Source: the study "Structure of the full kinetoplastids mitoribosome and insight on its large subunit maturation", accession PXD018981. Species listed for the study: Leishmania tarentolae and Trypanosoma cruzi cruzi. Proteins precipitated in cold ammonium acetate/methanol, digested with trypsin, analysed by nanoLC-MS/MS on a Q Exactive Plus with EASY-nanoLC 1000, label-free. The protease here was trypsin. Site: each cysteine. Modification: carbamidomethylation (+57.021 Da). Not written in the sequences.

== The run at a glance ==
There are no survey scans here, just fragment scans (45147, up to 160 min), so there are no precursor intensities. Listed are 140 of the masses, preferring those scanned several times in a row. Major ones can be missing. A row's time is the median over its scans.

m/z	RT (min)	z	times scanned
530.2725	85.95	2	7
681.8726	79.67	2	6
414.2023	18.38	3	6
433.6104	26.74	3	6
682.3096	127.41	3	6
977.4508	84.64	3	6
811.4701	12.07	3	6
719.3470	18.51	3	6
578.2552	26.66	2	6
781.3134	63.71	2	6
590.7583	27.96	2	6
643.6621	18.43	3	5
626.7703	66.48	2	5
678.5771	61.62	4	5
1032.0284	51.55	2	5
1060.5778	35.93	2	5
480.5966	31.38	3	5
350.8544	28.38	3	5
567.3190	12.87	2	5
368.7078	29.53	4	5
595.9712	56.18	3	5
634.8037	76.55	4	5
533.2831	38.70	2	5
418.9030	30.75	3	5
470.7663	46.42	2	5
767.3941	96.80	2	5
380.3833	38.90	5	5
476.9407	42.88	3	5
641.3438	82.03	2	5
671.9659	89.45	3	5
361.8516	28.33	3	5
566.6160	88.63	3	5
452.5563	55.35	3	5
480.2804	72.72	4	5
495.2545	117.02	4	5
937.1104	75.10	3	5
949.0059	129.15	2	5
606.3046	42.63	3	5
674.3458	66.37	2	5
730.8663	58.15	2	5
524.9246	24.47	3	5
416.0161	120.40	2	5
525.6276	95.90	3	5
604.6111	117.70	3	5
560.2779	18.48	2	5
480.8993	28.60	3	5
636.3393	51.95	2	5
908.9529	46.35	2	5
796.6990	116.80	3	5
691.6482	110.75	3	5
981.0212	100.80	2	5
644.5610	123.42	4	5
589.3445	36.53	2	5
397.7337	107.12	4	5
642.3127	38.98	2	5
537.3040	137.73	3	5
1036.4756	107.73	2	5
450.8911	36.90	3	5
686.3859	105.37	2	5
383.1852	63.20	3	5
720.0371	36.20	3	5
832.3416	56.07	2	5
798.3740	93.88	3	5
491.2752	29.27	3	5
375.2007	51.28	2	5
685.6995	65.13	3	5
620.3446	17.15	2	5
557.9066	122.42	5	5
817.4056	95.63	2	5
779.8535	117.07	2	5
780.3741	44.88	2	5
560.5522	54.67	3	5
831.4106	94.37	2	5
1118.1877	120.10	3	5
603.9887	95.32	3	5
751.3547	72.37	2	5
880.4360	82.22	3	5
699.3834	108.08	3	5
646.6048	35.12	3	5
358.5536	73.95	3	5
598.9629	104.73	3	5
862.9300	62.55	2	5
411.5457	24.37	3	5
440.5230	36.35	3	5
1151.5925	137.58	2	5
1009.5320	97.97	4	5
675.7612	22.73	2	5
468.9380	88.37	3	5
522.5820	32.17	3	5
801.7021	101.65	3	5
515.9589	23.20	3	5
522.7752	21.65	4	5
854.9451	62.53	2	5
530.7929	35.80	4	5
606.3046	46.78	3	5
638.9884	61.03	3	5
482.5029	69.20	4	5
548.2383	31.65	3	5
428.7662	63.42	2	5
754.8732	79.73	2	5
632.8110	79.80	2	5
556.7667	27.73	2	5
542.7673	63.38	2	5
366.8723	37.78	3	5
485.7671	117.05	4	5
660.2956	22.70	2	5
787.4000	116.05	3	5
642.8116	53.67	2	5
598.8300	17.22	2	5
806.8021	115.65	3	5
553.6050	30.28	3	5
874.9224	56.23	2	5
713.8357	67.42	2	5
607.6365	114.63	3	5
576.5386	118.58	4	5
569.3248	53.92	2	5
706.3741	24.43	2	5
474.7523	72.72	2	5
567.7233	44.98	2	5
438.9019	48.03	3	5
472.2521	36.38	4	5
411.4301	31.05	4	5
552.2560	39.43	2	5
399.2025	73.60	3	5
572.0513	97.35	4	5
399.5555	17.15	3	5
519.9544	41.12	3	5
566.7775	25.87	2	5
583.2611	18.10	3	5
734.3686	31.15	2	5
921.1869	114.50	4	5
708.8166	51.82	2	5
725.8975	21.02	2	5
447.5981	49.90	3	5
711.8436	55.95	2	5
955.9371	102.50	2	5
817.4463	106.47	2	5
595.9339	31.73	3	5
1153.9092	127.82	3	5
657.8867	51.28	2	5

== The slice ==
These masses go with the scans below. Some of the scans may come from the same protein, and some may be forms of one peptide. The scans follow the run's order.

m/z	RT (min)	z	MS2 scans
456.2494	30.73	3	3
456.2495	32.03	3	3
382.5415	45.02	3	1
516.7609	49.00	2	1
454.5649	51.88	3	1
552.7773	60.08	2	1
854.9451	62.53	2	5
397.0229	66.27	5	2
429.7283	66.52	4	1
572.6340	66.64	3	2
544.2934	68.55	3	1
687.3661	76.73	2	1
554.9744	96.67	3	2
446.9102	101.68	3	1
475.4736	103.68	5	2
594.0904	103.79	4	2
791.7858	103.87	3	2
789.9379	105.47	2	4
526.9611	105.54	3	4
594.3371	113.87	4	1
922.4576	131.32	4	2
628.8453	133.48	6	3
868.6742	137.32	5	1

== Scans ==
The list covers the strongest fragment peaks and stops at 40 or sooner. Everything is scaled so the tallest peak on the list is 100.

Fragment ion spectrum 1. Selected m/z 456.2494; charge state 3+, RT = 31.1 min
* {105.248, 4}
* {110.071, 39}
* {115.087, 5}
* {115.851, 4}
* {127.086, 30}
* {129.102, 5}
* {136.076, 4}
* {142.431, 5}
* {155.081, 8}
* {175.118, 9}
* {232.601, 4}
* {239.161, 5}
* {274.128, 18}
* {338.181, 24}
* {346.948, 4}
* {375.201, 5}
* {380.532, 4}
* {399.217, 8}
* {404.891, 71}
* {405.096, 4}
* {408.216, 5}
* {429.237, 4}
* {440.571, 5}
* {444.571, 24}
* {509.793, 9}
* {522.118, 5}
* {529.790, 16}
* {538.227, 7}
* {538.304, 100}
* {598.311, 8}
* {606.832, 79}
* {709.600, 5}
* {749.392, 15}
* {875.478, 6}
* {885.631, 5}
Shortlist: {"GPHGLRPGKEYR": 0.99}
Annotated peaks: {"y1": 175.12, "y2": 338.18, "y6": 749.39, "y6++": 375.20, "y8++": 509.79, "y9++": 538.30, "y10++": 606.83, "y10+++": 404.89, "b2": 155.08, "y9-NH3++": 529.79, "b3-H2O": 274.13, "a2": 127.09, "immonium H": 110.07, "immonium Y": 136.08}

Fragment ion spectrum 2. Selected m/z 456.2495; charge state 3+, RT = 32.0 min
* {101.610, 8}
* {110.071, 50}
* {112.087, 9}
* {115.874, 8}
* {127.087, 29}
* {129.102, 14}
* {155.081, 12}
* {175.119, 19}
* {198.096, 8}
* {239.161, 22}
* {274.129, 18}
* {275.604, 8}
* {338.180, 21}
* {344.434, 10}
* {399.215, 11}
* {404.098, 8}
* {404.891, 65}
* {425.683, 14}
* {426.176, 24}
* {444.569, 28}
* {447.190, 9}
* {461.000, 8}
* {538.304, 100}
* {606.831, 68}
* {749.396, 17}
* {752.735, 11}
Same precursor as scan 1. The peaks in common include that scan's b2, y1, y2, y6, y9++, y10++ and y10+++.
Shortlist: {"GPHGLRPGKEYR": 0.90}
Annotated peaks: {"y1": 175.12, "y2": 338.18, "y6": 749.40, "y9++": 538.30, "y10++": 606.83, "y10+++": 404.89, "b2": 155.08, "b3-H2O": 274.13, "a2": 127.09, "immonium H": 110.07, "immonium R-NH3": 112.09}

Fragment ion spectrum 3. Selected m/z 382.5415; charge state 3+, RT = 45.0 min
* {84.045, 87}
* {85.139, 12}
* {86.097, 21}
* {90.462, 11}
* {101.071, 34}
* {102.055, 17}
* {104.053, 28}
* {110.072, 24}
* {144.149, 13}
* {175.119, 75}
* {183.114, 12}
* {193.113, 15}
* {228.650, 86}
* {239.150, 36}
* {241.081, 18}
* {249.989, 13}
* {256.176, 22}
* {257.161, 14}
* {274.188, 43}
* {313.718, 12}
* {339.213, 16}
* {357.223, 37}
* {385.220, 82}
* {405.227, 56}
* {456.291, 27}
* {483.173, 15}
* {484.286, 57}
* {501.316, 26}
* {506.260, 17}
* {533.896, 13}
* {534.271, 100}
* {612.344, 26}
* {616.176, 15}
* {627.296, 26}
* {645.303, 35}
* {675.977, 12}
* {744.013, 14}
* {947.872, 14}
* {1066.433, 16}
Shortlist: {"VREVQEMVR": 0.99}
Annotated peaks: {"y1": 175.12, "y2": 274.19, "y3": 405.23, "y4": 534.27, "b2": 256.18, "b3": 385.22, "b3++": 193.11, "b4": 484.29, "b5": 612.34, "y2-NH3": 257.16, "y5-NH3": 645.30, "b2-NH3": 239.15, "a3": 357.22, "a4": 456.29, "immonium E-H2O": 84.05, "immonium Q": 101.07, "immonium E": 102.06, "immonium M": 104.05}

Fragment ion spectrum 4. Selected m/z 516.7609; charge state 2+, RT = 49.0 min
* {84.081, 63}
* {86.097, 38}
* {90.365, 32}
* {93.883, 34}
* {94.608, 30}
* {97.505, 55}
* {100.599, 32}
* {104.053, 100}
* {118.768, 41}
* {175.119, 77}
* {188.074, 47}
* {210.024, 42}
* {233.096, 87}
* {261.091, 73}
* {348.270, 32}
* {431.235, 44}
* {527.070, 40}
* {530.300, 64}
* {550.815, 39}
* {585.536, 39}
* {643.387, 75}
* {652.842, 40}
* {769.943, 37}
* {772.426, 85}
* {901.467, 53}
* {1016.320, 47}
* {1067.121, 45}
Shortlist: {"MEEIVQQR": 0.99}
Annotated peaks: {"y1": 175.12, "y3": 431.24, "y4": 530.30, "y5": 643.39, "y6": 772.43, "y7": 901.47, "b2": 261.09, "a2": 233.10, "immonium L/I": 86.10, "immonium M": 104.05}

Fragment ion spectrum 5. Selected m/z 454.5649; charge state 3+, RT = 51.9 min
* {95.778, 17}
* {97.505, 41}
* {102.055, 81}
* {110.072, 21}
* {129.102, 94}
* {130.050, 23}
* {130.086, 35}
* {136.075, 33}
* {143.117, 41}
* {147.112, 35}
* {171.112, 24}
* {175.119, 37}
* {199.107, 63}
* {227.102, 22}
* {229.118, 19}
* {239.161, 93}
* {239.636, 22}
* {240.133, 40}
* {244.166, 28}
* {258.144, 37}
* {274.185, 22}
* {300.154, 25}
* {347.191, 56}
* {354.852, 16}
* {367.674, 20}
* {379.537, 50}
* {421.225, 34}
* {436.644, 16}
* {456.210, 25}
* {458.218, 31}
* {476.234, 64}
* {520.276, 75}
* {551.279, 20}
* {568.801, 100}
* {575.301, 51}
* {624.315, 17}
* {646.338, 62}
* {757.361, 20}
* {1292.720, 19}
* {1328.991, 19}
Shortlist: {"EKESLEAVEAEK": 0.99}
Annotated peaks: {"y1": 147.11, "y3": 347.19, "y4": 476.23, "y5": 575.30, "y6": 646.34, "b2": 258.14, "y1-H2O": 129.10, "y1-NH3": 130.09, "y4-H2O": 458.22, "b2-H2O": 240.13, "b4-H2O": 456.21, "a1": 102.06, "internal-EAV": 300.15}

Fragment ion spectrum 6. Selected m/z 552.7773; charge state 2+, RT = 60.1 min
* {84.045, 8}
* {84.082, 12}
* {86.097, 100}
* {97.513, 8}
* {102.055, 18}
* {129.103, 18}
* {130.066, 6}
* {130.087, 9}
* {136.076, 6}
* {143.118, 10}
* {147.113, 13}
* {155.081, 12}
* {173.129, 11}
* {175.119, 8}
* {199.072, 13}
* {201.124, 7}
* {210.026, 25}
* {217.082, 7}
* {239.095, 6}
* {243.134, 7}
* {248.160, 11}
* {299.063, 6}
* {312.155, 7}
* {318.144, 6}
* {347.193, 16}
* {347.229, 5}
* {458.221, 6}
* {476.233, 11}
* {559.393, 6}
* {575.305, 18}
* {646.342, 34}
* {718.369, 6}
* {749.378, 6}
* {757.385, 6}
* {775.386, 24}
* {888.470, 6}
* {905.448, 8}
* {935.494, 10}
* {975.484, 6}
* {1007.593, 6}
Compared with scan 5, this peptide measures about 257.13 Da lighter. The peaks in common include scan 5's y1, y3, y4, y5 and y6.
Shortlist: {"ESLEAVEAEK": 0.99}
Annotated peaks: {"y1": 147.11, "y3": 347.19, "y4": 476.23, "y5": 575.31, "y6": 646.34, "y7": 775.39, "y8": 888.47, "b2": 217.08, "y1-H2O": 129.10, "y1-NH3": 130.09, "y4-H2O": 458.22, "b2-H2O": 199.07, "b3-H2O": 312.16, "a1": 102.06, "internal-SL-CO": 173.13, "internal-SL": 201.12, "internal-LE": 243.13, "immonium E-H2O": 84.05, "immonium K-NH3": 84.08, "immonium L/I": 86.10}

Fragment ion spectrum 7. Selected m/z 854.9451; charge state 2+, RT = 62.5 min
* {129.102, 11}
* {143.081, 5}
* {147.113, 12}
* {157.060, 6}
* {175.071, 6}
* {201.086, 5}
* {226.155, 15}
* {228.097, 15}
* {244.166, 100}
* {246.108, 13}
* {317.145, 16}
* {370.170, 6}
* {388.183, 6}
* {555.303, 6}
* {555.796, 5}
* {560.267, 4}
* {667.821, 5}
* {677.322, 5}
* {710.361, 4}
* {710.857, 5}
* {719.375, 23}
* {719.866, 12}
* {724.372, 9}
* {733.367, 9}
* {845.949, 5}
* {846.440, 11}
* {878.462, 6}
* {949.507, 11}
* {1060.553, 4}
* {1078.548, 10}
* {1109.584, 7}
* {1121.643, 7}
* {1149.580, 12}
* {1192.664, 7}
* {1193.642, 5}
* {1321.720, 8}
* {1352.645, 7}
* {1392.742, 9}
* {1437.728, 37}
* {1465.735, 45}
Shortlist: {"ALAADIKM(+15.99)TEEYLPK": 0.50}
Annotated peaks: {"y1": 147.11, "y2": 244.17, "b6": 555.30, "b10": 1060.55, "b12": 1352.65, "b13": 1465.74, "b13++": 733.37, "y1-H2O": 129.10, "y2-H2O": 226.16, "b12-H2O++": 667.82, "b13-H2O++": 724.37, "a13": 1437.73, "precursor-H2O++": 845.95, "precursor-NH3++": 846.44, "internal-AA": 143.08}

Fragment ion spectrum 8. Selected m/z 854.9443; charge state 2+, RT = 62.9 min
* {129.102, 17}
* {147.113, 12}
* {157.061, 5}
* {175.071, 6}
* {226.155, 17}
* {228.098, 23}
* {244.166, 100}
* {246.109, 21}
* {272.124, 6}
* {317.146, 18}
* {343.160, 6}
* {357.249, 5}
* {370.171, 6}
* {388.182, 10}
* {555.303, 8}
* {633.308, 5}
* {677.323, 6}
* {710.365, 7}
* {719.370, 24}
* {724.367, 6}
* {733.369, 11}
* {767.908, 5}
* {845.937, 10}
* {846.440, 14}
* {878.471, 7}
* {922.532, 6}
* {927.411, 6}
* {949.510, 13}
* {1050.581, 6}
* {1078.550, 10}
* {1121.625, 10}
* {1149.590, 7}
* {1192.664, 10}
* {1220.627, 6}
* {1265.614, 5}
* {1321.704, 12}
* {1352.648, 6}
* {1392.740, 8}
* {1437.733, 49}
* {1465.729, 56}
Shortlist: {"ALAADIKM(+15.99)TEEYLPK": 0.50}
Annotated peaks: {"y1": 147.11, "y2": 244.17, "y3": 357.25, "b6": 555.30, "b12": 1352.65, "b13": 1465.73, "b13++": 733.37, "y1-H2O": 129.10, "y2-H2O": 226.16, "b13-H2O++": 724.37, "a13": 1437.73, "precursor-H2O++": 845.94, "precursor-NH3++": 846.44}

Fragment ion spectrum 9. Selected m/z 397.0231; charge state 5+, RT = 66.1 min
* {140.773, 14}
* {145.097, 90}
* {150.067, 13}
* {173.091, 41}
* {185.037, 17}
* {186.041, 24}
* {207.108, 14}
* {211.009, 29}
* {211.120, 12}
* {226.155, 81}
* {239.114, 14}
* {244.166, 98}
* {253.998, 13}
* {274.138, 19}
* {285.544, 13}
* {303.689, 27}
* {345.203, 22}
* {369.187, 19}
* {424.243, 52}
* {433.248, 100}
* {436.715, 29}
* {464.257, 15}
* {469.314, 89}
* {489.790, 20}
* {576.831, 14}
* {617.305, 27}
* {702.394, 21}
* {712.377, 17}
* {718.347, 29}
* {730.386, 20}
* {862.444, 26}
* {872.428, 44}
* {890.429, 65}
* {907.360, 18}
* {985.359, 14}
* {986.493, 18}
Shortlist: unknown

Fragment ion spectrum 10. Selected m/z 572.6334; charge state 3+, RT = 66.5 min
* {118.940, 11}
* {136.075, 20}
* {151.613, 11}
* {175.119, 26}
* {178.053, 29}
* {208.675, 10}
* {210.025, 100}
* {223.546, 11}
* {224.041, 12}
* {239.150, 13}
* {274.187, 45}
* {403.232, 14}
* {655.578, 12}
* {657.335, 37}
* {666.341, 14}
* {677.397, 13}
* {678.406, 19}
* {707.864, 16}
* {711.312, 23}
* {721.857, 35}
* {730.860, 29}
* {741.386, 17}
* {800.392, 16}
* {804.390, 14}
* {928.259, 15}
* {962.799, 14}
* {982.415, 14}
Shortlist: {"VREVQEMVRADEVR": 0.90}
Annotated peaks: {"y1": 175.12, "y2": 274.19, "y3": 403.23, "y11++": 666.34, "y12++": 730.86, "b6": 741.39, "b11++": 657.34, "b12++": 721.86, "y13-NH3++": 800.39, "b2-NH3": 239.15}

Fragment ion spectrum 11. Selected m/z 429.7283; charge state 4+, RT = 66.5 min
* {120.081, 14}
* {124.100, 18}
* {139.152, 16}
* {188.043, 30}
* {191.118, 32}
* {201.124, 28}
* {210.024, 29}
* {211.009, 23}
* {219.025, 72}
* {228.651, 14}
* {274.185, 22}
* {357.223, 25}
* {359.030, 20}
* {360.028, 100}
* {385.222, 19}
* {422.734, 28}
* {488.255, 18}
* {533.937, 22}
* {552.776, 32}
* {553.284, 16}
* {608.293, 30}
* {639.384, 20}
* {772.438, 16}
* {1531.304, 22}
Shortlist: {"VREVQEMVRADEVR": 0.85}
Annotated peaks: {"y2": 274.19, "y7++": 422.73, "y8++": 488.26, "y9++": 552.78, "b3": 385.22, "y10-NH3++": 608.29, "b2-NH3++": 120.08, "a3": 357.22}

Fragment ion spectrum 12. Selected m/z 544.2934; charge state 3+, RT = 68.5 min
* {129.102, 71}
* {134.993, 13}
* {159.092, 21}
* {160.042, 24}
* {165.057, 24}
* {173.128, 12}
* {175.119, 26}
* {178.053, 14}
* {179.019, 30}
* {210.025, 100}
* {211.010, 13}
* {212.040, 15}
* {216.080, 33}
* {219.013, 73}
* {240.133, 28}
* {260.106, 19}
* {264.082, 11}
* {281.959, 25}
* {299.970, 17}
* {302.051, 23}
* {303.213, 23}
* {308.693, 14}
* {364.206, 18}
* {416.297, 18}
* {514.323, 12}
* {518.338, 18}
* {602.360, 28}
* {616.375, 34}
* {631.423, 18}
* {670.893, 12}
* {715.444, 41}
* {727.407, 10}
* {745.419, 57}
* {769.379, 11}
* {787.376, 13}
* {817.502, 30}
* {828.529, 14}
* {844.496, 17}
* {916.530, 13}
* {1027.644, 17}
Against scan 5, this peptide measures about 269.19 Da heavier. Shifted by that mass: scan 5's y1 to 416.30 (y3 here), y3 to 616.38 (y5 here), y4 to 745.42 (y6 here), y5 to 844.50 (y7 here).
Shortlist: {"EKESLEAVEAEKLR": 0.90}
Annotated peaks: {"y1": 175.12, "y3": 416.30, "y5": 616.38, "y5++": 308.69, "y6": 745.42, "y7": 844.50, "b7": 787.38, "y6-H2O": 727.41, "y6-H2O++": 364.21, "b2-H2O": 240.13, "b7-H2O": 769.38}
Likely co-fragmented peptide: AGMIIAIDKR/2 at m/z 544.32, with b3 260.11, y2 303.21, y5 602.36, y6 715.44, y7 828.53

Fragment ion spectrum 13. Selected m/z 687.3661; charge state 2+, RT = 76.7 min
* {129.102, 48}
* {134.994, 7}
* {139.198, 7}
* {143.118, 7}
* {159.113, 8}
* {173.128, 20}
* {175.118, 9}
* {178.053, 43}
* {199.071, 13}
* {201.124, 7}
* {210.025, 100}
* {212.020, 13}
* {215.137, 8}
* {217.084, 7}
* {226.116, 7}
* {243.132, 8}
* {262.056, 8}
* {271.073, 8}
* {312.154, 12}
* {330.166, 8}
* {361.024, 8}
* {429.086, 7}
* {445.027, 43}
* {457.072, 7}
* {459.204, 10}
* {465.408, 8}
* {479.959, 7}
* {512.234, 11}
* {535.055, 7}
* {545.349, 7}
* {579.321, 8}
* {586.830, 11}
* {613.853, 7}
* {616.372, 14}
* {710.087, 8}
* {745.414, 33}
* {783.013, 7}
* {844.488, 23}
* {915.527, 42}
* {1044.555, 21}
Relative to scan 12, the neutral mass is about 257.14 Da lighter. Shared peaks include scan 12's y1, y5, y6 and y7.
Shortlist: {"ESLEAVEAEKLR": 0.99}
Annotated peaks: {"y1": 175.12, "y4": 545.35, "y5": 616.37, "y6": 745.41, "y7": 844.49, "y8": 915.53, "y9": 1044.56, "y10++": 579.32, "b2": 217.08, "b3": 330.17, "b4": 459.20, "b2-H2O": 199.07, "b3-H2O": 312.15, "b5-H2O": 512.23}

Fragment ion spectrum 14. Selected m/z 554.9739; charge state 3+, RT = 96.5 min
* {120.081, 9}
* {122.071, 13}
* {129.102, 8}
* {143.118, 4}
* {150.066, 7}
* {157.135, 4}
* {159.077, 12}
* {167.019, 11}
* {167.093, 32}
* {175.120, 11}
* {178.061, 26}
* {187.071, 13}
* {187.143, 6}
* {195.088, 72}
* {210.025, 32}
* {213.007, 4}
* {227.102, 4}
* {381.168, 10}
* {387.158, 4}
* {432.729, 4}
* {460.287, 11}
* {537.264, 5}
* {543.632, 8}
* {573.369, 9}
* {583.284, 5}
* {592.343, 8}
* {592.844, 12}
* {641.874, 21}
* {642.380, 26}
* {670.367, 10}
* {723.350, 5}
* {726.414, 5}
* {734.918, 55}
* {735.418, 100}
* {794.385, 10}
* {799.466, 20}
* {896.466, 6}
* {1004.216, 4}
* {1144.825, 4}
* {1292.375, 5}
Shortlist: {"GHWVLRDPEIAITR": 0.99}
Annotated peaks: {"y1": 175.12, "y4": 460.29, "y5": 573.37, "y7": 799.47, "y10++": 592.34, "y11++": 641.87, "y12++": 734.92, "b2": 195.09, "b3": 381.17, "b7++": 432.73, "y8-H2O": 896.47, "y12-NH3++": 726.41, "b9-NH3++": 537.26, "a2": 167.09, "internal-PE": 227.10, "y10++ isotope": 592.84, "y11++ isotope": 642.38}

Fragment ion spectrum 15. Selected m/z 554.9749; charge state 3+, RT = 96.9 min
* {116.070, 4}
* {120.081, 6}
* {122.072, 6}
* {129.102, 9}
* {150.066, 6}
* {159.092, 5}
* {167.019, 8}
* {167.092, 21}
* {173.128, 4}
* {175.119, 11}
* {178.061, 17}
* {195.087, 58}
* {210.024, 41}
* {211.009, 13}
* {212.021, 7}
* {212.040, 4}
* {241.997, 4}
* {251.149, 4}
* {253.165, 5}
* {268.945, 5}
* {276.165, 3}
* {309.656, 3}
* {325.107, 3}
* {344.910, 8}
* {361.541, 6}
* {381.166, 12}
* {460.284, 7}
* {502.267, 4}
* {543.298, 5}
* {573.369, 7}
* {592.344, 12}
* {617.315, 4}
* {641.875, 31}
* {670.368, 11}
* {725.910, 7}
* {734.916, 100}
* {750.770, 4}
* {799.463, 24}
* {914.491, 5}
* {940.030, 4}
Same precursor as scan 14 and at about the same time. Recurring here: scan 14's b3, y1, y4, y5, y7, y10++, y11++ and y12++.
Shortlist: {"GHWVLRDPEIAITR": 0.99}
Annotated peaks: {"y1": 175.12, "y2": 276.17, "y4": 460.28, "y5": 573.37, "y7": 799.46, "y8": 914.49, "y10++": 592.34, "y11++": 641.88, "y12++": 734.92, "b2": 195.09, "b3": 381.17, "y12-H2O++": 725.91, "a2": 167.09, "immonium W": 159.09}

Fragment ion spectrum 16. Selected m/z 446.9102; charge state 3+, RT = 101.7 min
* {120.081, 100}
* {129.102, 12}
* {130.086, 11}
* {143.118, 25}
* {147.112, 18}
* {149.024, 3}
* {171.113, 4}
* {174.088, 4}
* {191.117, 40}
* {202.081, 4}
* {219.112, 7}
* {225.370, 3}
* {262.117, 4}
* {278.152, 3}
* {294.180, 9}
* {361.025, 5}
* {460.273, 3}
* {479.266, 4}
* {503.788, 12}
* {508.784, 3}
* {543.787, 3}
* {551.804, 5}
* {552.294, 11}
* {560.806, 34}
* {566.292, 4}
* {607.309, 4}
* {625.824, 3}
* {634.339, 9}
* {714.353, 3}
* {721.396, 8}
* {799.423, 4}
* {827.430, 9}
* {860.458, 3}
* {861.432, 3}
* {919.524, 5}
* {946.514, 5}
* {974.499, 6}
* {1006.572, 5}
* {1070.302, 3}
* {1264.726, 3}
Shortlist: {"AFNSNIRELFK": 0.99}
Annotated peaks: {"y1": 147.11, "y2": 294.18, "y7": 919.52, "y7++": 460.27, "y8": 1006.57, "y8++": 503.79, "y9++": 560.81, "y10++": 634.34, "b2": 219.11, "y1-H2O": 129.10, "y1-NH3": 130.09, "y9-H2O++": 551.80, "y9-NH3++": 552.29, "y10-NH3++": 625.82, "a2": 191.12, "internal-NS-CO": 174.09, "internal-NS": 202.08, "internal-FN": 262.12, "immonium F": 120.08}

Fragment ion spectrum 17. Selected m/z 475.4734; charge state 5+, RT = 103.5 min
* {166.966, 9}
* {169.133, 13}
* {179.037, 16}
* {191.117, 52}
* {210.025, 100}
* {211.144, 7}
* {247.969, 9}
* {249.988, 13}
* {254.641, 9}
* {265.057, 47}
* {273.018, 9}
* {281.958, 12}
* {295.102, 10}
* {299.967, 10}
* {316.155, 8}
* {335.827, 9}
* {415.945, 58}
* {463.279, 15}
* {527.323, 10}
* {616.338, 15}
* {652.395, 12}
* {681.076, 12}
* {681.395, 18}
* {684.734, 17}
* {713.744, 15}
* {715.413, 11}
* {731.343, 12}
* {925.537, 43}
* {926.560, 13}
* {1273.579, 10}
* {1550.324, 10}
Shortlist: {"AFNSNIRELFKKPLVQNNIK": 0.90}
Annotated peaks: {"y5": 616.34, "y6": 715.41, "y8": 925.54, "y8++": 463.28, "y9++": 527.32, "y17+++": 681.08, "a2": 191.12}

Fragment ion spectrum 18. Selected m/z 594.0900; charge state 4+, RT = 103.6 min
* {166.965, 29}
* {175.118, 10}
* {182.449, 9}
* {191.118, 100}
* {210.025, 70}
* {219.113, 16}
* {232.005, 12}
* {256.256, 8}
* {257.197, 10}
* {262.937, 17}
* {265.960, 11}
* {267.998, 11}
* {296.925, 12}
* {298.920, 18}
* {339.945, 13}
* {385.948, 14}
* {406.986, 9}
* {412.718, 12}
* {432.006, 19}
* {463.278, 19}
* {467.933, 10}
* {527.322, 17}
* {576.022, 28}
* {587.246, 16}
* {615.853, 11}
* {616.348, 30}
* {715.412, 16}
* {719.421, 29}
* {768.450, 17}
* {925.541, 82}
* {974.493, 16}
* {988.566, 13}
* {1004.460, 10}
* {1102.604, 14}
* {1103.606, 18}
The same neutral mass as scan 17, at another charge and at about the same time. The peaks in common include scan 17's y5, y6, y8, y8++ and y9++.
Shortlist: {"AFNSNIRELFKKPLVQNNIK": 0.90}
Annotated peaks: {"y5": 616.35, "y6": 715.41, "y8": 925.54, "y8++": 463.28, "y9++": 527.32, "b2": 219.11, "a2": 191.12}

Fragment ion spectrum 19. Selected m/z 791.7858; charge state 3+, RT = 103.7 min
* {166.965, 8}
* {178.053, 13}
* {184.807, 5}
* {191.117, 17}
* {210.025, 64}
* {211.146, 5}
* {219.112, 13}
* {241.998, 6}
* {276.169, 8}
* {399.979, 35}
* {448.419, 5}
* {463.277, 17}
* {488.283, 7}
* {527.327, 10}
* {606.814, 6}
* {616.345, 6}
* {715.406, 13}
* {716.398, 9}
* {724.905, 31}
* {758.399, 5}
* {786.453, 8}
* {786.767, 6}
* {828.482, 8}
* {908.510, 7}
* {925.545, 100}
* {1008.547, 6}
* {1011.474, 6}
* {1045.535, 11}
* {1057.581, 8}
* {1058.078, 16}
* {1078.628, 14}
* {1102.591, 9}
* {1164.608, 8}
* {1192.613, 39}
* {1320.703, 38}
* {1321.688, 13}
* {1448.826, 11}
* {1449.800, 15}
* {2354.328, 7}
The same neutral mass as scan 18, in a different charge state and at about the same time. Shared peaks include that scan's b2, y5, y6, y8, y8++ and y9++.
Shortlist: {"AFNSNIRELFKKPLVQNNIK": 0.99}
Annotated peaks: {"y4": 488.28, "y5": 616.35, "y6": 715.41, "y7": 828.48, "y8": 925.55, "y8++": 463.28, "y9++": 527.33, "b2": 219.11, "b9": 1045.54, "b10": 1192.61, "b11": 1320.70, "b12": 1448.83, "b12++": 724.91, "b18++": 1057.58, "y8-NH3": 908.51, "b12-NH3++": 716.40, "a2": 191.12, "internal-PL": 211.15, "internal-FK": 276.17, "b18++ isotope": 1058.08}

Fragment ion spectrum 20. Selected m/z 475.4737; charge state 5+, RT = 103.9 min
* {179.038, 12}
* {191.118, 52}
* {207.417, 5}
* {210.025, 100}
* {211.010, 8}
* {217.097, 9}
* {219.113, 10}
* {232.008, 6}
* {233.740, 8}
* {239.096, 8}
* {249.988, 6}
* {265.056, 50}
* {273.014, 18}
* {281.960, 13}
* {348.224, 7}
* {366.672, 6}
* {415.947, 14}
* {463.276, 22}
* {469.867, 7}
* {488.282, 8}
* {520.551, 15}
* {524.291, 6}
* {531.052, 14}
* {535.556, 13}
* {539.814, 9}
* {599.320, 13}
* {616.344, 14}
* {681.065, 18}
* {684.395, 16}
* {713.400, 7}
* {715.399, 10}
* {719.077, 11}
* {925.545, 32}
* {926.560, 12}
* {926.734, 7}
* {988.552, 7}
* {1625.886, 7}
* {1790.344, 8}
The same neutral mass as scan 18, in a different charge state and at about the same time. Recurring here: scan 18's b2, y5, y6, y8 and y8++.
Shortlist: {"AFNSNIRELFKKPLVQNNIK": 0.90}
Annotated peaks: {"y4": 488.28, "y5": 616.34, "y6": 715.40, "y8": 925.55, "y8++": 463.28, "y17+++": 681.07, "y18+++": 719.08, "b2": 219.11, "y5-NH3": 599.32, "a2": 191.12}

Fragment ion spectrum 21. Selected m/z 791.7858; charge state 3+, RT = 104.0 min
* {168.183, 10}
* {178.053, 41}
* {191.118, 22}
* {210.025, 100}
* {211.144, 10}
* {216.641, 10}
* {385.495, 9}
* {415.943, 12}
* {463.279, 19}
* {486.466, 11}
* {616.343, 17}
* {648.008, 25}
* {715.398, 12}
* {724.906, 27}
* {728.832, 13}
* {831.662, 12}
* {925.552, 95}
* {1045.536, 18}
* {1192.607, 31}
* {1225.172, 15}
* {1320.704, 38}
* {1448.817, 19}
The same precursor as scan 19 and at about the same time. Recurring here: that scan's b10, b11, b12, b12++, y5, y6, y8 and y8++.
Shortlist: {"AFNSNIRELFKKPLVQNNIK": 0.90}
Annotated peaks: {"y5": 616.34, "y6": 715.40, "y8": 925.55, "y8++": 463.28, "b9": 1045.54, "b10": 1192.61, "b11": 1320.70, "b12": 1448.82, "b12++": 724.91, "a2": 191.12, "internal-PL": 211.14}

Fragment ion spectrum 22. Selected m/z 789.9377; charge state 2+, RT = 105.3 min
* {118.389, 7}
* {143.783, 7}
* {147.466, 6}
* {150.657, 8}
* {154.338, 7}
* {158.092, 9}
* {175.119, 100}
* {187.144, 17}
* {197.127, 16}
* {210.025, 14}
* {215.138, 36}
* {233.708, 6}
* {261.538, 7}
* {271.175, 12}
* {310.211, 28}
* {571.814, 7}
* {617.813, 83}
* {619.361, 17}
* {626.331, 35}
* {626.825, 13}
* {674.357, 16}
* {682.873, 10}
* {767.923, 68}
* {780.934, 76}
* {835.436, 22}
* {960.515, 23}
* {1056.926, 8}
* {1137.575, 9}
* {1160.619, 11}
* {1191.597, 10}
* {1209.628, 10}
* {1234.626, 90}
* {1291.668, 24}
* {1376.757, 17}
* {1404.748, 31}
Shortlist: {"LTIPYRSEVTMLR": 0.99}
Annotated peaks: {"y1": 175.12, "y5": 619.36, "y7": 835.44, "y10++": 626.33, "y11++": 682.87, "b2": 215.14, "b8": 960.52, "b10": 1160.62, "b11": 1291.67, "b12": 1404.75, "y1-NH3": 158.09, "y2-NH3": 271.18, "y9-NH3": 1137.58, "y10-NH3": 1234.63, "y10-NH3++": 617.81, "y11-NH3++": 674.36, "b2-H2O": 197.13, "b3-H2O": 310.21, "b10-H2O++": 571.81, "a2": 187.14, "a12": 1376.76, "precursor-H2O++": 780.93}

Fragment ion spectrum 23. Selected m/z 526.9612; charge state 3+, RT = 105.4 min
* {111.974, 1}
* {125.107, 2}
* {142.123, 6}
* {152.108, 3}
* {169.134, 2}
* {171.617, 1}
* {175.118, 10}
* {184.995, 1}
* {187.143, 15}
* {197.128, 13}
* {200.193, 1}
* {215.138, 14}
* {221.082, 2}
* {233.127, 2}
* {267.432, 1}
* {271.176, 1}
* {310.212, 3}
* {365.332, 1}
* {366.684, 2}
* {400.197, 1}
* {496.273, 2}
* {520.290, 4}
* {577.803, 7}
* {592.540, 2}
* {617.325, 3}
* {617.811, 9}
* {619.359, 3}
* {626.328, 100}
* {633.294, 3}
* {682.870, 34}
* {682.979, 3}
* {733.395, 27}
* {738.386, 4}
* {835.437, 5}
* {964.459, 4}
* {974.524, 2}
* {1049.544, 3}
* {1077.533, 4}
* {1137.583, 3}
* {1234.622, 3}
The same neutral mass as scan 22, in a different charge state and at about the same time. Shared peaks include scan 22's b2, y1, y5, y7, y10++ and y11++.
Shortlist: {"LTIPYRSEVTMLR": 0.99}
Annotated peaks: {"y1": 175.12, "y4": 520.29, "y5": 619.36, "y7": 835.44, "y8++": 496.27, "y9++": 577.80, "y10++": 626.33, "y11++": 682.87, "y12++": 733.40, "b2": 215.14, "y2-NH3": 271.18, "y10-NH3": 1234.62, "y10-H2O++": 617.33, "y10-NH3++": 617.81, "b2-H2O": 197.13, "b3-H2O": 310.21, "a2": 187.14, "internal-PYRSE": 633.29}

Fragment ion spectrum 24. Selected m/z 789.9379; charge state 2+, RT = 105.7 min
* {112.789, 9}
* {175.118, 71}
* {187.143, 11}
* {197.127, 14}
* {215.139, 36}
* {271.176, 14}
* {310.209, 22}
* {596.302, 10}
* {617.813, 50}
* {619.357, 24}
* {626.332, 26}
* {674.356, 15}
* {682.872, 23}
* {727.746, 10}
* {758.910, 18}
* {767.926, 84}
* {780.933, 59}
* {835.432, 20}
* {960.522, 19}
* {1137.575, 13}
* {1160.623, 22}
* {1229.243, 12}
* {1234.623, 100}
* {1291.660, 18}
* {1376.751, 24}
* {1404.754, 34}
The same precursor as scan 22 and at about the same time. The peaks in common include that scan's b10, b11, b12, y1, y5, y7, y10++ and y11++.
Shortlist: {"LTIPYRSEVTMLR": 0.99}
Annotated peaks: {"y1": 175.12, "y5": 619.36, "y7": 835.43, "y10++": 626.33, "y11++": 682.87, "b2": 215.14, "b8": 960.52, "b10": 1160.62, "b11": 1291.66, "b12": 1404.75, "y2-NH3": 271.18, "y9-NH3": 1137.58, "y10-NH3": 1234.62, "y10-NH3++": 617.81, "y11-NH3++": 674.36, "b2-H2O": 197.13, "b3-H2O": 310.21, "a2": 187.14, "a12": 1376.75, "precursor-H2O++": 780.93}

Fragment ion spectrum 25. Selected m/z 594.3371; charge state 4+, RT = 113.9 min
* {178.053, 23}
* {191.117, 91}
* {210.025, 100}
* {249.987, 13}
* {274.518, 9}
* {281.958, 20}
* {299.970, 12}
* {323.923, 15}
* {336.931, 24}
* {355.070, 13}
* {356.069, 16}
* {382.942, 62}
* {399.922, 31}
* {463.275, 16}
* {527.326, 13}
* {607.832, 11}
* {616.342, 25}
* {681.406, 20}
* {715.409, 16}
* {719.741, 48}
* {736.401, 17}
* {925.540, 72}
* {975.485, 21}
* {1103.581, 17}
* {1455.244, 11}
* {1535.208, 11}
Shortlist: {"AFN(+0.98)SNIRELFKKPLVQNNIK": 0.30, "AFNSN(+0.98)IRELFKKPLVQNNIK": 0.30}
Annotated peaks, taking the likeliest candidate: {"y5": 616.34, "y6": 715.41, "y8": 925.54, "y8++": 463.28, "y9++": 527.33, "a2": 191.12}

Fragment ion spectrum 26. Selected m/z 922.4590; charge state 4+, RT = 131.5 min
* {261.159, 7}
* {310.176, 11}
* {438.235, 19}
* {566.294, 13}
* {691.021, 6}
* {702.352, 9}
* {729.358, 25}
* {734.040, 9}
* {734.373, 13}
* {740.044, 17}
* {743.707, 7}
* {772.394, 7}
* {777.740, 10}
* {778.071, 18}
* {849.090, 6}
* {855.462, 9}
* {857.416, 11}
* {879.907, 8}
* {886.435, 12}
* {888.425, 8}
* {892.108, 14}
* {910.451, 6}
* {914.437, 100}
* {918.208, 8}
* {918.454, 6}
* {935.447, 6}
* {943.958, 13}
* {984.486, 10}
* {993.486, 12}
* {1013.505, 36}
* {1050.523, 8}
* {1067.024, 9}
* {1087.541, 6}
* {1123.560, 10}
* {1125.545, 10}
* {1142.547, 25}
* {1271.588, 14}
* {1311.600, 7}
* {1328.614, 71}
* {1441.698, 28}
Shortlist: not identified

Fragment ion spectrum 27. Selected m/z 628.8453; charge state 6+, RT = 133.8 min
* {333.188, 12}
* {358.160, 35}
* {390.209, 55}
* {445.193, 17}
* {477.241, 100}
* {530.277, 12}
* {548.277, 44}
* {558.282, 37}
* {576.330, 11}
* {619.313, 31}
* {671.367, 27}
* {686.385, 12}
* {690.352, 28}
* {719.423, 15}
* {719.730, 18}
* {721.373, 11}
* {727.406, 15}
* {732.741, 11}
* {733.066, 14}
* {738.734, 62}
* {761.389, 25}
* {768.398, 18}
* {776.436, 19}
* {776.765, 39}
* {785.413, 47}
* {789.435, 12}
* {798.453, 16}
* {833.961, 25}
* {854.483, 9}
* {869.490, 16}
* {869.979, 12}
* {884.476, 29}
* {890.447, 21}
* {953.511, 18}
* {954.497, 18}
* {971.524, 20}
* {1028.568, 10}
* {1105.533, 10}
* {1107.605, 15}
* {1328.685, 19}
Shortlist: not identified

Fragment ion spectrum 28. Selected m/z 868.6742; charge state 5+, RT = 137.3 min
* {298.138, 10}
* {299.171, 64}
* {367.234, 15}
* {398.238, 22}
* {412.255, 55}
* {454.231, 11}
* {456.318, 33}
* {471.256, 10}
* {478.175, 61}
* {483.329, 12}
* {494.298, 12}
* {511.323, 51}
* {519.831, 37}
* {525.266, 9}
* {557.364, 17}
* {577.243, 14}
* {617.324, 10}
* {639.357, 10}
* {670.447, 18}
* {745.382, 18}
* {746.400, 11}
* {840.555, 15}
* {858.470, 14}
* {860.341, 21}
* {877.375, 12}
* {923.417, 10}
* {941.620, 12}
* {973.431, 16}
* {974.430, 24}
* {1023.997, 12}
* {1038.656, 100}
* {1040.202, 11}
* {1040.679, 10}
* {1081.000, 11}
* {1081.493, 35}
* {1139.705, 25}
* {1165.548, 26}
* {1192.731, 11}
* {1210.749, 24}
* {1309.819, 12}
Shortlist: no reliable match

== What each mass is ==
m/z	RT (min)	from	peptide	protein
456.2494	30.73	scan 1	GPHGLRPGKEYR	Uncharacterized protein (A0A2V2WQN9)
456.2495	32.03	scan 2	GPHGLRPGKEYR	Uncharacterized protein (A0A2V2WQN9)
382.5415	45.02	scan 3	VREVQEMVR	Uncharacterized protein (A0A2V2WQN9)
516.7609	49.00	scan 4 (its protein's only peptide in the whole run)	MEEIVQQR	Kinetoplast polyadenylation/uridylation factor 1 (A0A2V2X360) (rests on one peptide)
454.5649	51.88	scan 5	EKESLEAVEAEK	Uncharacterized protein (A0A2V2WQN9)
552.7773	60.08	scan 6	ESLEAVEAEK	Uncharacterized protein (A0A2V2WQN9)
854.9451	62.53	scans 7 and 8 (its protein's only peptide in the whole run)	ALAADIKM(+15.99)TEEYLPK (uncertain)	Uncharacterized protein (A0A2V2UWA1), if the peptide is right (rests on one peptide)
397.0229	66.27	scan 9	unknown	-
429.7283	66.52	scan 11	VREVQEMVRADEVR	Uncharacterized protein (A0A2V2WQN9)
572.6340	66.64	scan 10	VREVQEMVRADEVR	Uncharacterized protein (A0A2V2WQN9)
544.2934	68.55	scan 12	EKESLEAVEAEKLR	Uncharacterized protein (A0A2V2WQN9)
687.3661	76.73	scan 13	ESLEAVEAEKLR	Uncharacterized protein (A0A2V2WQN9)
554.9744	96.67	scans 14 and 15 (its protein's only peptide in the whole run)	GHWVLRDPEIAITR	Uncharacterized protein (A0A7J6YJU1) (rests on one peptide)
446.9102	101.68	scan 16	AFNSNIRELFK	Uncharacterized protein (A0A2V2WQN9)
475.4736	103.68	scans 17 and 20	AFNSNIRELFKKPLVQNNIK	Uncharacterized protein (A0A2V2WQN9)
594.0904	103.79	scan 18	AFNSNIRELFKKPLVQNNIK	Uncharacterized protein (A0A2V2WQN9)
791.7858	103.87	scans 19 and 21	AFNSNIRELFKKPLVQNNIK	Uncharacterized protein (A0A2V2WQN9)
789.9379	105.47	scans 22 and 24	LTIPYRSEVTMLR	Uncharacterized protein (A0A2V2WQN9)
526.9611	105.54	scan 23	LTIPYRSEVTMLR	Uncharacterized protein (A0A2V2WQN9)
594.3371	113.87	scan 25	AFN(+0.98)SNIRELFKKPLVQNNIK (only a guess)	Uncharacterized protein (A0A2V2WQN9), if the peptide is right
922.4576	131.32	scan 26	unknown	-
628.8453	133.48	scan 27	unknown	-
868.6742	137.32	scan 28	unknown	-

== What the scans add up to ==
- Scans 1, 2, 3, 5, 6, 10, 11, 12, 13, 16, 17, 18, 19, 20, 21, 22, 23 and 24: 10 peptides of Uncharacterized protein (C3747_64g100, A0A2V2WQN9, Trypanosoma cruzi). These scans cover residues 14-38, 44-63, 143-156 and 159-172 of its 243 residues. Scan 25 may belong here too.